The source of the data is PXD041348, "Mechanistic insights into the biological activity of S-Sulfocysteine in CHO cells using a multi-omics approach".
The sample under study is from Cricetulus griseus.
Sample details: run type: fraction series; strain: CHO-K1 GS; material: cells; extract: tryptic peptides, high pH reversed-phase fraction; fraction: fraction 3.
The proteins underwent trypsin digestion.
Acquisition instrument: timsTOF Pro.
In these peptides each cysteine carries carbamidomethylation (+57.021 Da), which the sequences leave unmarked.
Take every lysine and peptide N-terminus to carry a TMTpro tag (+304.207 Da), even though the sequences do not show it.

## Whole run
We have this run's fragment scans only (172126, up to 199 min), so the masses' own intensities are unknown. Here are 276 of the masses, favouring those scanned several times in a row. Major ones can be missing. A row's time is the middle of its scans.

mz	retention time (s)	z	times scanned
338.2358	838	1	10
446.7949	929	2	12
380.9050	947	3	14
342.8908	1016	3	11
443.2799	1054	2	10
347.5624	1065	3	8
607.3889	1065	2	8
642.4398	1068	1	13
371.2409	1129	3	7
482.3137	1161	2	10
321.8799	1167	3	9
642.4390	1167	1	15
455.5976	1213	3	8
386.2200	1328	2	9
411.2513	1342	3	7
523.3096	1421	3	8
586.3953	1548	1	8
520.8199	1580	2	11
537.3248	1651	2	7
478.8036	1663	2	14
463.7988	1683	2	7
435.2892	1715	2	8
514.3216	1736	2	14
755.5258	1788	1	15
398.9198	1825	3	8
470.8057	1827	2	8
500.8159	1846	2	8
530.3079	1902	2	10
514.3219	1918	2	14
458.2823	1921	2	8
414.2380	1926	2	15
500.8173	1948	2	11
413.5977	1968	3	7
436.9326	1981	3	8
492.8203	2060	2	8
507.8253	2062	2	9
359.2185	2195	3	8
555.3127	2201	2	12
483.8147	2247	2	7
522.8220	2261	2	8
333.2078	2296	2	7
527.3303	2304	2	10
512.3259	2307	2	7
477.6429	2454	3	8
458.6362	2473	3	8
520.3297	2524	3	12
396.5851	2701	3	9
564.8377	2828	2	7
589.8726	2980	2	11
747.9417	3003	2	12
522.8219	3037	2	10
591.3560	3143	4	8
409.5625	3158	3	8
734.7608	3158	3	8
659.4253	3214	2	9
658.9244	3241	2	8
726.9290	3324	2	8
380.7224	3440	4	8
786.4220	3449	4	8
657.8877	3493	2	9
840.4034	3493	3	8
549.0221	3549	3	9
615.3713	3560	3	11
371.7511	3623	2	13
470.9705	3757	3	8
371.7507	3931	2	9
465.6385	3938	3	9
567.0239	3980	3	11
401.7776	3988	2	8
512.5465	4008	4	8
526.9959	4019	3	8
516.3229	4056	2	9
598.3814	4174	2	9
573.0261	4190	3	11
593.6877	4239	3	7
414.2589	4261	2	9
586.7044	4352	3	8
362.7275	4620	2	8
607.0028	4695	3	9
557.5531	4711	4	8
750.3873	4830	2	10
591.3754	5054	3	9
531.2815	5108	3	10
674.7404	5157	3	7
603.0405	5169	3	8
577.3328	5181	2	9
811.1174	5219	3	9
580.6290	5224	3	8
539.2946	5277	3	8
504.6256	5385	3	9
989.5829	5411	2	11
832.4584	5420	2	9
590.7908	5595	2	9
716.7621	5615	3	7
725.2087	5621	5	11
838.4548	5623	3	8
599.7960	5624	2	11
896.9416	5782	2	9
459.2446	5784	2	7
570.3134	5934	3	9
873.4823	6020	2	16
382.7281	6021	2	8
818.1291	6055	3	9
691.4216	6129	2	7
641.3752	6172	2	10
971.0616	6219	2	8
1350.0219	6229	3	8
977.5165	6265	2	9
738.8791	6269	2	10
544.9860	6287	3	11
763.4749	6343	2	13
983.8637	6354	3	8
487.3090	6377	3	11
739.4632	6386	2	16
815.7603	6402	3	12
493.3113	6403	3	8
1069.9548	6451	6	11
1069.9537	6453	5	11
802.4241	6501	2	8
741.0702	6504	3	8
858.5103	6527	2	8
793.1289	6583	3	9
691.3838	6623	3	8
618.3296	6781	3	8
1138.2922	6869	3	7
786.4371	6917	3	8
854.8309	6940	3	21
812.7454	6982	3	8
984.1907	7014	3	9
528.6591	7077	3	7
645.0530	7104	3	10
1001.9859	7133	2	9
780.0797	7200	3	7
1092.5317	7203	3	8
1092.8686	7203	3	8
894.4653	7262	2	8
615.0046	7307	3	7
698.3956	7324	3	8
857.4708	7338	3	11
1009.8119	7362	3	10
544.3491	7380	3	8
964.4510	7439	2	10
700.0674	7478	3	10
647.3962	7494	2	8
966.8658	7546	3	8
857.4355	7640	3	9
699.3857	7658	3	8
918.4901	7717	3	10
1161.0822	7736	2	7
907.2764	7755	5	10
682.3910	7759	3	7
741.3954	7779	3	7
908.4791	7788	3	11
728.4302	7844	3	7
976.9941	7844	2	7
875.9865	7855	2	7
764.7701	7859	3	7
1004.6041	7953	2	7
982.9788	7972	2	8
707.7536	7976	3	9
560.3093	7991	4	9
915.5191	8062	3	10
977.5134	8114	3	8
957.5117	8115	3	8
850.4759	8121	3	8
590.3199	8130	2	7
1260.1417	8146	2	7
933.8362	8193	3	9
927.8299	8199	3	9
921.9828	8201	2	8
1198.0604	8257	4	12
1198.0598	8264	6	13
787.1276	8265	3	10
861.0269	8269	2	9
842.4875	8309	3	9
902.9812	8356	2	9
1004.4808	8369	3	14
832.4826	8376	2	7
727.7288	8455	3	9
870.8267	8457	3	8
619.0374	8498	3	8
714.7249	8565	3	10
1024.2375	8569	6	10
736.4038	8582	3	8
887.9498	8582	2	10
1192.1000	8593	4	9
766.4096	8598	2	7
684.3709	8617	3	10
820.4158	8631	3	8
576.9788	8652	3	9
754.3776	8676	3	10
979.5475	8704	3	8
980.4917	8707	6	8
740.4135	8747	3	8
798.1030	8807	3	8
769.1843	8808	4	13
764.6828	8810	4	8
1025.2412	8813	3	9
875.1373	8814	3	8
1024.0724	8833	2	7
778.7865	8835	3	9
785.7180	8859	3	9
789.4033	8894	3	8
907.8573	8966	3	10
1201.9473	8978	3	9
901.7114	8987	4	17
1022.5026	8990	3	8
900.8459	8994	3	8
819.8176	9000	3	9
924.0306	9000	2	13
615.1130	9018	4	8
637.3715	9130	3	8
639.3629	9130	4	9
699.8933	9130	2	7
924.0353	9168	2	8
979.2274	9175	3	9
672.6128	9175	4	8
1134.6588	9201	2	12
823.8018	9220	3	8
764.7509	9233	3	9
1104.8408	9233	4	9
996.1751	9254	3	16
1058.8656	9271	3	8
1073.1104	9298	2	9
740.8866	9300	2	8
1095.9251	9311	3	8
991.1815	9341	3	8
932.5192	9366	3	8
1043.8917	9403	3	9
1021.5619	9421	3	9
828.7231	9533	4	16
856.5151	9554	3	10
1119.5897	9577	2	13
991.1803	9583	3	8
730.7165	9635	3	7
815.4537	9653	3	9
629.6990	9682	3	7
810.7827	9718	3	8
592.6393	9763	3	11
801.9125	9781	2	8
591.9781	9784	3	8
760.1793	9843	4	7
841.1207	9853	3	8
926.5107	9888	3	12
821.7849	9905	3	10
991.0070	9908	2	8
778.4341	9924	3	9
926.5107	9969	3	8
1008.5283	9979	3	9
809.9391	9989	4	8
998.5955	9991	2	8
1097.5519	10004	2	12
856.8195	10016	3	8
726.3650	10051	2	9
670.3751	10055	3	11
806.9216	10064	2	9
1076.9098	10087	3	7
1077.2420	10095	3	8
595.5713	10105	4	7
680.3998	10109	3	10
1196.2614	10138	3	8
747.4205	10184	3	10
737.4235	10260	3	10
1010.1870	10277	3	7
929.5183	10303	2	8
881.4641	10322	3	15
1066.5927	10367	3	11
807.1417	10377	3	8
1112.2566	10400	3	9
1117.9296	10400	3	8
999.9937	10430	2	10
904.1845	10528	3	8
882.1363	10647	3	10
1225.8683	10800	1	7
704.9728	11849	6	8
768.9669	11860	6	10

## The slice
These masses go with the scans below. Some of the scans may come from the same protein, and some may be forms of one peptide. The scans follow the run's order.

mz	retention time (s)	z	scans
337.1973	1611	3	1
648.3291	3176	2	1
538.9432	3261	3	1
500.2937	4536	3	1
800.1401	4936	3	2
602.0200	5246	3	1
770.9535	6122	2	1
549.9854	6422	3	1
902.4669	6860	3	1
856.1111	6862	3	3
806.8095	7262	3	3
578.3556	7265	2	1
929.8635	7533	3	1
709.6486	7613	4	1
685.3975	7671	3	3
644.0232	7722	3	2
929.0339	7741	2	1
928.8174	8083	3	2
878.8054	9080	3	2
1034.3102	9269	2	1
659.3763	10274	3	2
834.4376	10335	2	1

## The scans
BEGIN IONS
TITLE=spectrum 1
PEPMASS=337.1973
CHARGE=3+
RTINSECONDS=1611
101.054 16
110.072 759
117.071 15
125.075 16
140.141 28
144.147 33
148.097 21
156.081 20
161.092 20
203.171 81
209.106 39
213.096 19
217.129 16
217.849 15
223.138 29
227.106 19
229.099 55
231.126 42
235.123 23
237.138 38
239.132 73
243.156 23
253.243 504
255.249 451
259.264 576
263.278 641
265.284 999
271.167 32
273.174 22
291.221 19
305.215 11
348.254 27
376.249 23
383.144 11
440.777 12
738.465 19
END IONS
Leading candidate: unknown

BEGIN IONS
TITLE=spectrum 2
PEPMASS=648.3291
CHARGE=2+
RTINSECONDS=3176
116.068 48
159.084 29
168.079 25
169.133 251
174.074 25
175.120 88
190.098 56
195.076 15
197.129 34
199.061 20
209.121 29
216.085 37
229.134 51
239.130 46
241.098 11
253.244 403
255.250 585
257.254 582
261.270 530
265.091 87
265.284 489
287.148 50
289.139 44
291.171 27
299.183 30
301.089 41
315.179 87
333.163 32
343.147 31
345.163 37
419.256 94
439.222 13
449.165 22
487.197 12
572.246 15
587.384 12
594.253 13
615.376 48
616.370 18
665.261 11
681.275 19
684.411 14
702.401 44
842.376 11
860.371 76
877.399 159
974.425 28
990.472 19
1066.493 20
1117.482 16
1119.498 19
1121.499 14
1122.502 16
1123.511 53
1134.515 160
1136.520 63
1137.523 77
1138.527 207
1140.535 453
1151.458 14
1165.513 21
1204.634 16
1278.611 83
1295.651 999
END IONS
Leading candidate: NPVSQCMR (probable, 90%)
From: TAR DNA-binding protein 43 (Tardbp, A0A8C2LUF5)
Marked peaks: 175.120: y1 | 419.256: b1 | 449.165: y3-17 | 587.384: a3 | 594.253: y4 | 615.376: b3 | 681.275: y5 | 684.411: b4-18 | 702.401: b4 | 860.371: y7-17 | 877.399: y7 | 1295.651: precursor

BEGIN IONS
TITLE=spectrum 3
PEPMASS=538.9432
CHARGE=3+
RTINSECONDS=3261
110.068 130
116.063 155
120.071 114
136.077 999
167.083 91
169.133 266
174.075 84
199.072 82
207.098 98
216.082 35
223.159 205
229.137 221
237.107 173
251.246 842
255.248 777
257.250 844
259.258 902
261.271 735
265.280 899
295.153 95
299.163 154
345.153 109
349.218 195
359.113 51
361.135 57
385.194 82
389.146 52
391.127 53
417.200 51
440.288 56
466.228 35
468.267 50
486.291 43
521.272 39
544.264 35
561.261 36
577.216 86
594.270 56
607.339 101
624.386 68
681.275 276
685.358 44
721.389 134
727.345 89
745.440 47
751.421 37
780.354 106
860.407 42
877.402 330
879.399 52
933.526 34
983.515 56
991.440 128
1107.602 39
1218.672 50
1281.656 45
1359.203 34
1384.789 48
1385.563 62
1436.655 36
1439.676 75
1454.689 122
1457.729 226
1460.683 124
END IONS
Leading candidate: YRNPVSQCMR (probable, 90%)
From: TAR DNA-binding protein 43 (Tardbp, A0A8C2LUF5)
Marked peaks: 136.077: Imm-Y | 440.288: a1 | 577.216: y4-17 | 624.386: b2 | 681.275: y5 | 721.389: b3-17 | 780.354: y6 | 877.402: y7 | 991.440: y8

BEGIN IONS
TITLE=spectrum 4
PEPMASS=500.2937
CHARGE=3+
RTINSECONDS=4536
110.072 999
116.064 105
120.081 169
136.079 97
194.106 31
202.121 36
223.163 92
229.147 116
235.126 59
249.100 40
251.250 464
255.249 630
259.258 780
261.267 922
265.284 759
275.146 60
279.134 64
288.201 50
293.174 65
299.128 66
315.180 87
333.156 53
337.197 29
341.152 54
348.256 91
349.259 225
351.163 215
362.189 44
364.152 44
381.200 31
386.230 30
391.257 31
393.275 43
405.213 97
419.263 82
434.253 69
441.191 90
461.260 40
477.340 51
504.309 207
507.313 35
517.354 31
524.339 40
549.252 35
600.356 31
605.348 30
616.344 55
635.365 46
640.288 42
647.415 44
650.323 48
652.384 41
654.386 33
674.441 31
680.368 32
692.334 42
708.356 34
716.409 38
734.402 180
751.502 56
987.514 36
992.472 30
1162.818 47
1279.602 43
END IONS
Leading candidate: AQTELQHVLR (probable, 95%)
From: Sphingomyelin phosphodiesterase 2 (Smpd2, A0A8C2MR96)
Marked peaks: 110.072: Imm-H | 288.201: y2 | 348.256: a1 | 504.309: b2 | 507.313: y4-17 | 524.339: y4 | 605.348: b3 | 635.365: y5-17 | 652.384: y5 | 734.402: b4

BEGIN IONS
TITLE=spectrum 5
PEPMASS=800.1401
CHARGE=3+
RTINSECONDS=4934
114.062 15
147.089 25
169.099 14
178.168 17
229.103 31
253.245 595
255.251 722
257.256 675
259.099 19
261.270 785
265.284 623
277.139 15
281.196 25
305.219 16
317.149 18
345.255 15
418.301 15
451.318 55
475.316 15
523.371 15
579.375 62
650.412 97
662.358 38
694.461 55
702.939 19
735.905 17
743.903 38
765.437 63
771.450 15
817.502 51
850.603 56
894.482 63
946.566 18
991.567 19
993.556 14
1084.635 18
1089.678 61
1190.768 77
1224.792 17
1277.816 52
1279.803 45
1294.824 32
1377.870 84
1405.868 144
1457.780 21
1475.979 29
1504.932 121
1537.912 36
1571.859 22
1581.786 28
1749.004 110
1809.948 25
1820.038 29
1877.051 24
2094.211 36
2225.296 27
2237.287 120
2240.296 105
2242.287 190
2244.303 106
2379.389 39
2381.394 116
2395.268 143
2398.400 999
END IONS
Leading candidate: IKPAATSQVEDAGAK (probable, 90%)
From: Zinc finger protein 512 (Znf512, A0A9J7GC14)
Marked peaks: 418.301: b1 | 451.318: y1 | 579.375: y3 | 650.412: y4 | 765.437: y5 | 817.502: b10^2 | 850.603: b2 | 894.482: y6 | 993.556: y7 | 1190.768: b6 | 1277.816: b7 | 1377.870: a8 | 1405.868: b8 | 1504.932: b9 | 1749.004: b11 | 1820.038: b12 | 1877.051: b13 | 2398.400: precursor

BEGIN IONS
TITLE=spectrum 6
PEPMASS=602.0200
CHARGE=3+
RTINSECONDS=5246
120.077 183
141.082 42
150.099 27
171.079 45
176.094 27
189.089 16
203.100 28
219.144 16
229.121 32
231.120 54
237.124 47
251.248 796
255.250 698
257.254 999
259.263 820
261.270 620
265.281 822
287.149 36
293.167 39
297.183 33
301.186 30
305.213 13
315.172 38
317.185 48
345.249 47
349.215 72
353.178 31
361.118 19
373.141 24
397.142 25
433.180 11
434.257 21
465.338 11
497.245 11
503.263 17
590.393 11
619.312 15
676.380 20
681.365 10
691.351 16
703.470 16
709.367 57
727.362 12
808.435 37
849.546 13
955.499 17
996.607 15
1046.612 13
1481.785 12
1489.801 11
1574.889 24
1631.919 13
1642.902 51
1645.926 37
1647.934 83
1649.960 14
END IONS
Leading candidate: ESSTVFELKR (probable, 90%)
From: Elongin-B (Elob, A0A8C2MCD5)
Marked peaks: 305.213: whole tag | 434.257: b1 | 590.393: y2-17 | 691.351: b4-18 | 703.470: y3-17 | 709.367: b4 | 808.435: b5 | 849.546: y4 | 955.499: b6 | 996.607: y5

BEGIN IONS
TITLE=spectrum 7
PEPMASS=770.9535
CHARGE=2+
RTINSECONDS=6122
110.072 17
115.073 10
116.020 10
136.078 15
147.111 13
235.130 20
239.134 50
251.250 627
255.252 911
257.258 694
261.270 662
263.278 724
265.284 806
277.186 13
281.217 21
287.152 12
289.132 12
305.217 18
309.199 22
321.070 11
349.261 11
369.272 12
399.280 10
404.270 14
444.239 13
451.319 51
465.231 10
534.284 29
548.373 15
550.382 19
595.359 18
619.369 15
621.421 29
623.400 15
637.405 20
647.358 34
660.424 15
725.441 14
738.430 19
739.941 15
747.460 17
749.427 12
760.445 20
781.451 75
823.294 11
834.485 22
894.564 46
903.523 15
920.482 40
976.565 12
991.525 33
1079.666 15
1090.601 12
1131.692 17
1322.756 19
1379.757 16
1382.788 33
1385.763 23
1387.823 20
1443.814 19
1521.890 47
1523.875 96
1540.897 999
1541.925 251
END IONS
Leading candidate: DNLICAVK (likely, 65%)
From: Polyadenylate-binding protein-interacting protein 1 (Paip1, A0A8C2LQS9), if the peptide is right
Marked peaks: 451.319: y1 | 534.284: b2 | 550.382: y2 | 619.369: a3 | 621.421: y3 | 647.358: b3 | 760.445: b4 | 781.451: y4 | 920.482: b5 | 991.525: b6 | 1090.601: b7 | 1540.897: precursor

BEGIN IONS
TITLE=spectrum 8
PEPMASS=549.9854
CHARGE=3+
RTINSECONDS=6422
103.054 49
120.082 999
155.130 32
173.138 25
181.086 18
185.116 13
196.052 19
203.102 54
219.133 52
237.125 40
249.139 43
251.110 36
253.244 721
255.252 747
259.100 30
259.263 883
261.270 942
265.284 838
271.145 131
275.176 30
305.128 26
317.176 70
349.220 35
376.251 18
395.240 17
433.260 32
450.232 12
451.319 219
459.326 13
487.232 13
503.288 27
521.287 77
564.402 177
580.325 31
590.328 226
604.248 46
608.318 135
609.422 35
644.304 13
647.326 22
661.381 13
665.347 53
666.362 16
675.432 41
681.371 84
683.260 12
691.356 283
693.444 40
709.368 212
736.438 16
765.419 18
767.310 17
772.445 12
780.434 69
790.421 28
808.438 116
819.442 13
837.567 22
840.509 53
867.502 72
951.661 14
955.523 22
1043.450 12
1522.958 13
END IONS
Relative to scan 6, this peptide measures about 156.10 Da lighter. Shared peaks include scan 6's b4 and b5. Shifted by that mass: that scan's y4 to 693.444 (y3 here), y5 to 840.509 (y4 here).
Leading candidate: ESSTVFELK (confident, 99%)
From: Elongin-B (Elob, A0A8C2MCD5)
Marked peaks: 120.082: Imm-F | 451.319: y1 | 521.287: b2 | 564.402: y2 | 580.325: a3 | 608.318: b3 | 675.432: y3-18 | 681.371: a4 | 691.356: b4-18 | 693.444: y3 | 709.368: b4 | 780.434: a5 | 790.421: b5-18 | 808.438: b5 | 840.509: y4

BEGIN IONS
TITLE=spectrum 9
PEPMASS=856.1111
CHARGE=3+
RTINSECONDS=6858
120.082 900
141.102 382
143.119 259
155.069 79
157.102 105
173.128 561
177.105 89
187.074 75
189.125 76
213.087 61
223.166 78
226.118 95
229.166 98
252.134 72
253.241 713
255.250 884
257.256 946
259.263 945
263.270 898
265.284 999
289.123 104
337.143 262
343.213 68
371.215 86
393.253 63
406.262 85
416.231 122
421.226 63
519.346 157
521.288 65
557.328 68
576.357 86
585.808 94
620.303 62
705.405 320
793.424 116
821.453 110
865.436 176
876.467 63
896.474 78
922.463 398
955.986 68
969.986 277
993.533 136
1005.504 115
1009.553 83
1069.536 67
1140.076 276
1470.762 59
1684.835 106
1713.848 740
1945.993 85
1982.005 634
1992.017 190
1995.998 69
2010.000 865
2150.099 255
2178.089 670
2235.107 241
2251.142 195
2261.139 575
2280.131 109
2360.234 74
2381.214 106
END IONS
Leading candidate: TLGECGFTSQTARPQAPATVGL (confident, 99%)
From: Elongin-B (Elob, A0A8C2MCD5)
Marked peaks: 120.082: Imm-F | 189.125: y2 | 406.262: b1 | 519.346: b2 | 557.328: y6 | 705.405: b4 | 865.436: b5 | 922.463: b6 | 969.986: b15^2 | 1005.504: b16^2 | 1069.536: b7 | 1140.076: b19^2 | 1713.848: b13 | 1982.005: a16 | 2010.000: b16 | 2150.099: a18 | 2178.089: b18 | 2261.139: b19-18

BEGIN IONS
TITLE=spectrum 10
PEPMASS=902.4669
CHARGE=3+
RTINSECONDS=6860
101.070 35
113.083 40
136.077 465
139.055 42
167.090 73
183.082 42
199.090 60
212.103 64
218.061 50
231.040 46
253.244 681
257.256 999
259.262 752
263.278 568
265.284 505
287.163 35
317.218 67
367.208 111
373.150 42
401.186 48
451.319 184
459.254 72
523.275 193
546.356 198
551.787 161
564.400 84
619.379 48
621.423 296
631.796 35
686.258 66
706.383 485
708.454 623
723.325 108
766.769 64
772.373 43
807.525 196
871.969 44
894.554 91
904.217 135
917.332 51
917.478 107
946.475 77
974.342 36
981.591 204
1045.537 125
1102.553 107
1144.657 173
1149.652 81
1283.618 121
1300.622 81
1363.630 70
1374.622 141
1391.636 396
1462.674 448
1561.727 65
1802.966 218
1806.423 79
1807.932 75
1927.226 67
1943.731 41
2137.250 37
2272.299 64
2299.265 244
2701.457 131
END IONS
Leading candidate: IQCPNQGCEAVYSSVSGLK (confident, 99%)
From: Zinc finger protein 512 (Znf512, A0A9J7GC14)
Marked peaks: 101.070: Imm-Q | 136.077: Imm-Y | 451.319: y1 | 546.356: b2 | 564.400: y2 | 621.423: y3 | 686.258: int PNQGCE | 706.383: b3 | 708.454: y4 | 807.525: y5 | 894.554: y6 | 917.478: b5 | 981.591: y7 | 1045.537: b6 | 1102.553: b7 | 1144.657: y8 | 1363.630: a9 | 1374.622: b9-17 | 1391.636: b9 | 1462.674: b10 | 1561.727: b11

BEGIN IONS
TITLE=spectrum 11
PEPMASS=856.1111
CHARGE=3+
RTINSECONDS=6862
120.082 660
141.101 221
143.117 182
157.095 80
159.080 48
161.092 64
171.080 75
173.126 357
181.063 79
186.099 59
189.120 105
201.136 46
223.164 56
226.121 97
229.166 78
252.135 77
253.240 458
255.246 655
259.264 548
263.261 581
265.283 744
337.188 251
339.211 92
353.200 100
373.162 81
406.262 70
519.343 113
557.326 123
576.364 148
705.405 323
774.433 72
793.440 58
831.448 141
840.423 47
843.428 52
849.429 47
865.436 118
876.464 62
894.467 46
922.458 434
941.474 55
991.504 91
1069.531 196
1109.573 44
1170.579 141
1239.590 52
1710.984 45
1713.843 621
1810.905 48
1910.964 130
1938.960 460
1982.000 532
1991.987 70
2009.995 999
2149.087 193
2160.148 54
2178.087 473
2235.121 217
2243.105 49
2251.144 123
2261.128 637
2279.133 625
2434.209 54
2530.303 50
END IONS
Same precursor as scan 9 and at about the same time. Recurring here: scan 9's b5, b6, b7, b13, b16, b18, y2 and y6.
Leading candidate: TLGECGFTSQTARPQAPATVGL (confident, 99%)
From: Elongin-B (Elob, A0A8C2MCD5)
Marked peaks: 120.082: Imm-F | 157.095: int VG | 189.120: y2 | 406.262: b1 | 519.343: b2 | 557.326: y6 | 576.364: b3 | 705.405: b4 | 865.436: b5 | 894.467: a6 | 922.458: b6 | 1069.531: b7 | 1170.579: b8 | 1239.590: b9-18 | 1713.843: b13 | 1810.905: b14 | 1910.964: a15 | 1938.960: b15 | 1982.000: a16 | 1991.987: b16-18 | 2009.995: b16 | 2178.087: b18 | 2251.144: a19 | 2261.128: b19-18 | 2279.133: b19

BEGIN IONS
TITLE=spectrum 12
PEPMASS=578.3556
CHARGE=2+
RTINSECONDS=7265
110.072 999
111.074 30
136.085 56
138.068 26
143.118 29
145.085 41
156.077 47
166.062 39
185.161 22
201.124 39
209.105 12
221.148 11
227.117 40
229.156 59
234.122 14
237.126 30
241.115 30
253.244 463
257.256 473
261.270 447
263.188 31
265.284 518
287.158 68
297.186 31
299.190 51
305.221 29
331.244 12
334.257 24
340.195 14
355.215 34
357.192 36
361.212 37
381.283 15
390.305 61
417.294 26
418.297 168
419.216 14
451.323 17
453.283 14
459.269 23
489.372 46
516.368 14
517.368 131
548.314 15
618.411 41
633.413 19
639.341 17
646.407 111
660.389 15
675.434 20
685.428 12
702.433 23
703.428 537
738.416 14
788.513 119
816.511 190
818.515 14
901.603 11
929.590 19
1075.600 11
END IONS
Leading candidate: LVEGILHA (confident, 98%)
From: TAR DNA-binding protein 43 (Tardbp, A0A8C2LUF5)
Marked peaks: 110.072: Imm-H | 111.074: Imm-H M+1 | 227.117: y2 | 340.195: y3 | 390.305: a1 | 418.297: b1 | 453.283: y4 | 489.372: a2 | 517.368: b2 | 618.411: a3 | 639.341: y6 | 646.407: b3 | 675.434: a4 | 685.428: b4-18 | 703.428: b4 | 738.416: y7 | 788.513: a5 | 816.511: b5 | 901.603: a6 | 929.590: b6

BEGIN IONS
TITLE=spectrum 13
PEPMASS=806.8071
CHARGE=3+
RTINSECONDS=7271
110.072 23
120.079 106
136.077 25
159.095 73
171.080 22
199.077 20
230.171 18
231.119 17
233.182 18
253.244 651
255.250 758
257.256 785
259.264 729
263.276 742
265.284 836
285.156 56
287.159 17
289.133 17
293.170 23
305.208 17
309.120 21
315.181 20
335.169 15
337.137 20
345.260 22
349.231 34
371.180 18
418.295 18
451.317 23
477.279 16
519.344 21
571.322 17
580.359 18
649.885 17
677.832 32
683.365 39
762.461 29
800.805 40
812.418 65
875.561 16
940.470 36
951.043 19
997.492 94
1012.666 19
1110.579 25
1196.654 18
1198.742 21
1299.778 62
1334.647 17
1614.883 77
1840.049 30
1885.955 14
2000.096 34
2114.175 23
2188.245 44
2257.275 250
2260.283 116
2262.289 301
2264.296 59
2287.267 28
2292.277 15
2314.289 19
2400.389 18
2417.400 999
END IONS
Leading candidate: LTGSVLEDTWKEK (probable, 90%)
From: Polyadenylate-binding protein-interacting protein 1 (Paip1, A0A8C2LQS9)
Marked peaks: 418.295: b1 | 451.317: y1 | 519.344: b2 | 580.359: y2 | 762.461: b5 | 800.805: precursor-18^3 | 875.561: b6 | 1012.666: y3 | 1198.742: y4 | 1299.778: y5

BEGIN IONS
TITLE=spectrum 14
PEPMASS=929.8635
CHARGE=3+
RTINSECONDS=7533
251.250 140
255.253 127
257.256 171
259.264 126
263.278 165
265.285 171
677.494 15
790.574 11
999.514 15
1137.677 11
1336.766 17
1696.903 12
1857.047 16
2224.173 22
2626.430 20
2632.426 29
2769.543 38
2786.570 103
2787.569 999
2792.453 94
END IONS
Leading candidate: ADDKVAQSLCGEDLIIK (probable, 90%)
From: TAR DNA-binding protein 43 (Tardbp, A0A8C2LUF5)
Marked peaks: 677.494: y3 | 790.574: y4 | 999.514: b13^2 | 1137.677: b5 | 1336.766: b7 | 1696.903: b10 | 2224.173: b15 | 2787.569: precursor

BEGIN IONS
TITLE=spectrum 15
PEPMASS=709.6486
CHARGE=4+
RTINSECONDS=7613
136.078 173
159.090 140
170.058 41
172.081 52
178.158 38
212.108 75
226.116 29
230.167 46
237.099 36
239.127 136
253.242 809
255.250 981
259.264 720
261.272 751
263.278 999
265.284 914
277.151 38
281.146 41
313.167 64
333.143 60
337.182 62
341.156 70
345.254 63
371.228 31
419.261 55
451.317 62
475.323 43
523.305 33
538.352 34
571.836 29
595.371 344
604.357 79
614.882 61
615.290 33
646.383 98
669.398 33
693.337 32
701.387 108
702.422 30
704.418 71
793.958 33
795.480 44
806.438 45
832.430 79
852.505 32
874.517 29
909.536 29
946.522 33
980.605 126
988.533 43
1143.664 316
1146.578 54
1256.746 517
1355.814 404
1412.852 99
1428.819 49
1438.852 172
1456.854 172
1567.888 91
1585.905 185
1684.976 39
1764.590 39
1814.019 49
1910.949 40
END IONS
Leading candidate: no reliable match

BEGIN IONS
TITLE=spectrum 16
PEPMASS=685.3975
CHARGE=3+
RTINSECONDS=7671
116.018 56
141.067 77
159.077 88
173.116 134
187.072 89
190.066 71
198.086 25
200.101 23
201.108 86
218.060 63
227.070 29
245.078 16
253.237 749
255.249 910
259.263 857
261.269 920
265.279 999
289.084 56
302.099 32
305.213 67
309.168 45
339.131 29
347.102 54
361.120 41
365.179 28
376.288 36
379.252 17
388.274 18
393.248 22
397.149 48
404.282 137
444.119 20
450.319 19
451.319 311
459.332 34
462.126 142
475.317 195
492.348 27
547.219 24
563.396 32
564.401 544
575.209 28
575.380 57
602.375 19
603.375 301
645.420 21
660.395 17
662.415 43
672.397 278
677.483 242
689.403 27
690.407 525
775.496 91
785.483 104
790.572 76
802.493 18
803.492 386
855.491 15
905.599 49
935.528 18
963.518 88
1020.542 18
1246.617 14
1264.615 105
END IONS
Against scan 14, this peptide measures about 733.40 Da lighter. Shared peaks include scan 14's y3 and y4. Shifted by that mass: that scan's b5 to 404.282 (b1 here), b7 to 603.375 (b3 here), b10 to 963.518 (b6 here).
Leading candidate: VAQSLCGEDLIIK (confident, 99%)
From: TAR DNA-binding protein 43 (Tardbp, A0A8C2LUF5)
Marked peaks: 302.099: int GED | 305.213: whole tag | 347.102: int CGE | 376.288: a1 | 404.282: b1 | 451.319: y1 | 462.126: int CGED | 475.317: b2 | 564.401: y2 | 575.380: a3 | 603.375: b3 | 662.415: a4 | 672.397: b4-18 | 677.483: y3 | 690.407: b4 | 775.496: a5 | 785.483: b5-18 | 790.572: y4 | 803.492: b5 | 905.599: y5 | 935.528: a6 | 963.518: b6 | 1020.542: b7 | 1246.617: b9-18 | 1264.615: b9

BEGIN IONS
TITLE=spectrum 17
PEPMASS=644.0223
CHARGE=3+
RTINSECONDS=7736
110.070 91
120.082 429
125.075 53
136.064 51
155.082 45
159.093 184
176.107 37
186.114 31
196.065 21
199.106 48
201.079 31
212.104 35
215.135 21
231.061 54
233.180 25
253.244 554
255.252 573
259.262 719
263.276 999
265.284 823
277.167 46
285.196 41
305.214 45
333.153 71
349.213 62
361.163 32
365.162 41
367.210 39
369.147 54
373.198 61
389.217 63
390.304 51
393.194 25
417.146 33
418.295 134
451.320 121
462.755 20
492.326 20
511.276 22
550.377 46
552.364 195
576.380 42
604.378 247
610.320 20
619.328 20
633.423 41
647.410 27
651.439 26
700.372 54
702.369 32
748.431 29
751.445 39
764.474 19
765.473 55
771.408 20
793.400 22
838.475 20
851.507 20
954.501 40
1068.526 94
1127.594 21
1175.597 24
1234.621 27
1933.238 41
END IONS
Leading candidate: unknown

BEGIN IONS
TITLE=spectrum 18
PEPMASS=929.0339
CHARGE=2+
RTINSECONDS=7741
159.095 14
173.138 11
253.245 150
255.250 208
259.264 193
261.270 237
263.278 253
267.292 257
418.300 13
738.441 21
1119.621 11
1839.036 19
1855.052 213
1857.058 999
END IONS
Leading candidate: LTGSVLEDTWK (possible, 60%)
From: Polyadenylate-binding protein-interacting protein 1 (Paip1, A0A8C2LQS9), if the peptide is right
Marked peaks: 418.300: b1 | 738.441: y3 | 1119.621: b8 | 1857.058: precursor

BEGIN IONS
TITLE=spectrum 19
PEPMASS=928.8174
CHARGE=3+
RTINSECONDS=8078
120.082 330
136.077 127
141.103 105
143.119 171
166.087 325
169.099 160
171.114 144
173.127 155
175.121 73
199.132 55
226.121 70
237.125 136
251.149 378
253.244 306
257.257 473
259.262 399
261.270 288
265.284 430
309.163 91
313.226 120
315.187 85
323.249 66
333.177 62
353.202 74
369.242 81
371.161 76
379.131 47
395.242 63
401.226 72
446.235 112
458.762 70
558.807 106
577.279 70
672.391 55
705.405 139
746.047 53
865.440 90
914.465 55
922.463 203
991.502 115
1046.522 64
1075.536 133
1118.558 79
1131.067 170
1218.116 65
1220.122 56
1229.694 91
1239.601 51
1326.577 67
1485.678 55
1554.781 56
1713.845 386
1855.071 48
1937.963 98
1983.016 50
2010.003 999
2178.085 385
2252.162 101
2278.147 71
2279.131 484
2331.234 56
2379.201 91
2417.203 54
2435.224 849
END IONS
Compared with scan 9, this peptide measures about 218.12 Da heavier. Shared peaks include that scan's b4, b5, b6, b13, b16 and b18.
Leading candidate: TLGECGFTSQTARPQAPATVGLAF (probable, 90%)
From: Elongin-B (Elob, A0A8C2MCD5)
Marked peaks: 120.082: Imm-F | 143.119: int LG-28 | 166.087: y1 | 171.114: int LG | 237.125: y2 | 705.405: b4 | 865.440: b5 | 922.463: b6 | 1131.067: b19-18^2 | 1218.116: b21^2 | 1239.601: b9-18 | 1713.845: b13 | 2010.003: b16 | 2178.085: b18 | 2279.131: b19 | 2379.201: y23 | 2417.203: b21-18 | 2435.224: b21

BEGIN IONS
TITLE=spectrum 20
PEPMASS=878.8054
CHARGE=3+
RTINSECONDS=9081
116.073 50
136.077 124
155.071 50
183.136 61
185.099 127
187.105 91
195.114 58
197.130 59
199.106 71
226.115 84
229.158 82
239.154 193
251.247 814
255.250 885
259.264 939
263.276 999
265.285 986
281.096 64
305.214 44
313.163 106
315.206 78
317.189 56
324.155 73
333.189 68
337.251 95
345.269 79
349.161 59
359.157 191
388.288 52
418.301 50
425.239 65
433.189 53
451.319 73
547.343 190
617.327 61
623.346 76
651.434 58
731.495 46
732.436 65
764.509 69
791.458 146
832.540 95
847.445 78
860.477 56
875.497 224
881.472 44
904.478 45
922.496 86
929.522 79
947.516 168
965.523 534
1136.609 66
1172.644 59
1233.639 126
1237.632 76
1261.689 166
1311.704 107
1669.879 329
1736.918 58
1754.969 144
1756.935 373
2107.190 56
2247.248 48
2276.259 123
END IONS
Leading candidate: IEPFSSPPELPDVMKPQD (confident, 99%)
From: Elongin-B (Elob, A0A8C2MCD5)
Marked peaks: 305.214: whole tag | 324.155: int PPE | 359.157: y3 | 418.301: b1 | 425.239: int LPDV | 547.343: b2 | 617.327: y8^2 | 791.458: b4 | 860.477: b5-18 | 875.497: int PDVMK | 904.478: y5-18 | 922.496: y5 | 947.516: b6-18 | 965.523: b6 | 1136.609: y7 | 1233.639: y8 | 1669.879: y12 | 1756.935: y13 | 2276.259: b15

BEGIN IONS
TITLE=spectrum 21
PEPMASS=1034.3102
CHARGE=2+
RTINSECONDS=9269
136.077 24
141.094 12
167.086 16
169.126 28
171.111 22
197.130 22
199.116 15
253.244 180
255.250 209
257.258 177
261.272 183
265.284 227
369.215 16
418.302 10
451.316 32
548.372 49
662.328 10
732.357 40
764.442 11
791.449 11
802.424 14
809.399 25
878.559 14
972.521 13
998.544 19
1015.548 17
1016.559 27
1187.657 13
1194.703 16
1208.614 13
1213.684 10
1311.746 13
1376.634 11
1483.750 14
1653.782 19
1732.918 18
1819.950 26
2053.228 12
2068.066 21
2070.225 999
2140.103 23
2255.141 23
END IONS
Leading candidate: none found

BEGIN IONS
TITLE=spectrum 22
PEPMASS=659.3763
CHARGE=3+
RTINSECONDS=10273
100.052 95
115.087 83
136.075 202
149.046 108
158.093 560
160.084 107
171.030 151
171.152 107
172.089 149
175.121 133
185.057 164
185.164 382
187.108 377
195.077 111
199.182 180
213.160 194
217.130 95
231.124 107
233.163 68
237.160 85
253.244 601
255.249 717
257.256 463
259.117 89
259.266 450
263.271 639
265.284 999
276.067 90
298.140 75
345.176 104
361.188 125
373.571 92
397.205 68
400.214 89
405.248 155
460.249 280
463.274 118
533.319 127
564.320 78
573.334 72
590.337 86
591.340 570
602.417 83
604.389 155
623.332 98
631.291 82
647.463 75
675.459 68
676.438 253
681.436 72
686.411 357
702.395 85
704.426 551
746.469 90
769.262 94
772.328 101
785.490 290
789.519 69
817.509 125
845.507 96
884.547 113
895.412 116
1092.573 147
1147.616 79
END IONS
Leading candidate: TQGLLCDVVILVEGR (confident, 99%)
From: Zinc finger and BTB domain-containing protein 7A (A0A8C2MKK3)
Marked peaks: 158.093: y1-17 | 172.089: y3-18^2 | 175.121: y1 | 361.188: y3 | 460.249: y4 | 573.334: y5 | 591.340: b3 | 686.411: y6 | 704.426: b4 | 785.490: y7 | 789.519: a5 | 817.509: b5 | 884.547: y8 | 1092.573: b7

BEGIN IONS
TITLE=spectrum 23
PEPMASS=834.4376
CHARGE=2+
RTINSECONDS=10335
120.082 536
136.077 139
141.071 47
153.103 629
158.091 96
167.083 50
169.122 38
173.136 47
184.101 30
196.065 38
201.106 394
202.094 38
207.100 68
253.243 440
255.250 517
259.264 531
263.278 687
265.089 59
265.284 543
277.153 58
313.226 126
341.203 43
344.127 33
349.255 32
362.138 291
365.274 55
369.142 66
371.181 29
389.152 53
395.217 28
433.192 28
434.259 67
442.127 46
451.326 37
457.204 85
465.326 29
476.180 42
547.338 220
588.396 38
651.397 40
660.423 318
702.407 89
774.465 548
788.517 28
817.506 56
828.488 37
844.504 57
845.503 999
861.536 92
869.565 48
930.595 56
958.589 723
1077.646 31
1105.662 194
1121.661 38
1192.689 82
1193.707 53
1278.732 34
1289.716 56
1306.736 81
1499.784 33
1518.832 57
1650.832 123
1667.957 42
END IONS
Leading candidate: ELLNALFSNPMD (confident, 99%)
From: Polyadenylate-binding protein-interacting protein 1 (Paip1, A0A8C2LQS9)
Marked peaks: 120.082: Imm-F | 265.089: y2 | 344.127: y3-18 | 362.138: y3 | 434.259: b1 | 476.180: y4 | 547.338: b2 | 660.423: b3 | 774.465: b4 | 817.506: a5 | 828.488: b5-17 | 845.503: b5 | 930.595: a6 | 958.589: b6 | 1105.662: b7 | 1192.689: b8 | 1278.732: a9 | 1289.716: b9-17 | 1306.736: b9

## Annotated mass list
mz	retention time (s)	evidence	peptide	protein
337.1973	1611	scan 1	no label	-
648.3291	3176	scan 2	NPVSQCMR	Tardbp
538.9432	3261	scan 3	YRNPVSQCMR	Tardbp
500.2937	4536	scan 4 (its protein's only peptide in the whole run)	AQTELQHVLR	Smpd2 (rests on one peptide)
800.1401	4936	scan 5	IKPAATSQVEDAGAK	Znf512
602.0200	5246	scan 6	ESSTVFELKR	Elob
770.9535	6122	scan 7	DNLICAVK (uncertain)	Paip1, if the peptide is right
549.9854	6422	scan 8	ESSTVFELK	Elob
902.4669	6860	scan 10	IQCPNQGCEAVYSSVSGLK	Znf512
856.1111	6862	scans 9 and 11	TLGECGFTSQTARPQAPATVGL	Elob
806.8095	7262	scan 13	LTGSVLEDTWKEK	Paip1
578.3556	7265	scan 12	LVEGILHA	Tardbp
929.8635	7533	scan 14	ADDKVAQSLCGEDLIIK	Tardbp
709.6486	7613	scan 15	no label	-
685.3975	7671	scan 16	VAQSLCGEDLIIK	Tardbp
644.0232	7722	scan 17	no label	-
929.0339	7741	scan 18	LTGSVLEDTWK (uncertain)	Paip1, if the peptide is right
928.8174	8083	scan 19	TLGECGFTSQTARPQAPATVGLAF	Elob
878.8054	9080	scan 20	IEPFSSPPELPDVMKPQD	Elob
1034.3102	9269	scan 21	no label	-
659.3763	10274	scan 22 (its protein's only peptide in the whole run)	TQGLLCDVVILVEGR	Zinc finger and BTB domain-containing protein 7A (A0A8C2MKK3) (rests on one peptide)
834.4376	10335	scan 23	ELLNALFSNPMD	Paip1

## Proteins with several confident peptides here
- Scans 2, 3, 12, 14 and 16: 5 peptides of TAR DNA-binding protein 43 (Tardbp, A0A8C2LUF5). These scans cover residues 43-52, 56-63 and 235-251 of its 414 residues.
- Scans 5 and 10: 2 peptides of Zinc finger protein 512 (Znf512, A0A9J7GC14). These scans cover residues 83-97 and 410-428 of its 570 residues.
- Scans 6, 8, 9, 11, 19 and 20: 5 peptides of Elongin-B (Elob, A0A8C2MCD5). These scans cover residues 20-29, 56-79 and 90-107 of its 118 residues.
- Scans 13 and 23: 2 peptides of Polyadenylate-binding protein-interacting protein 1 (Paip1, A0A8C2LQS9). These scans cover residues 302-313 and 325-337 of its 479 residues. Scans 7 and 18 may belong here too.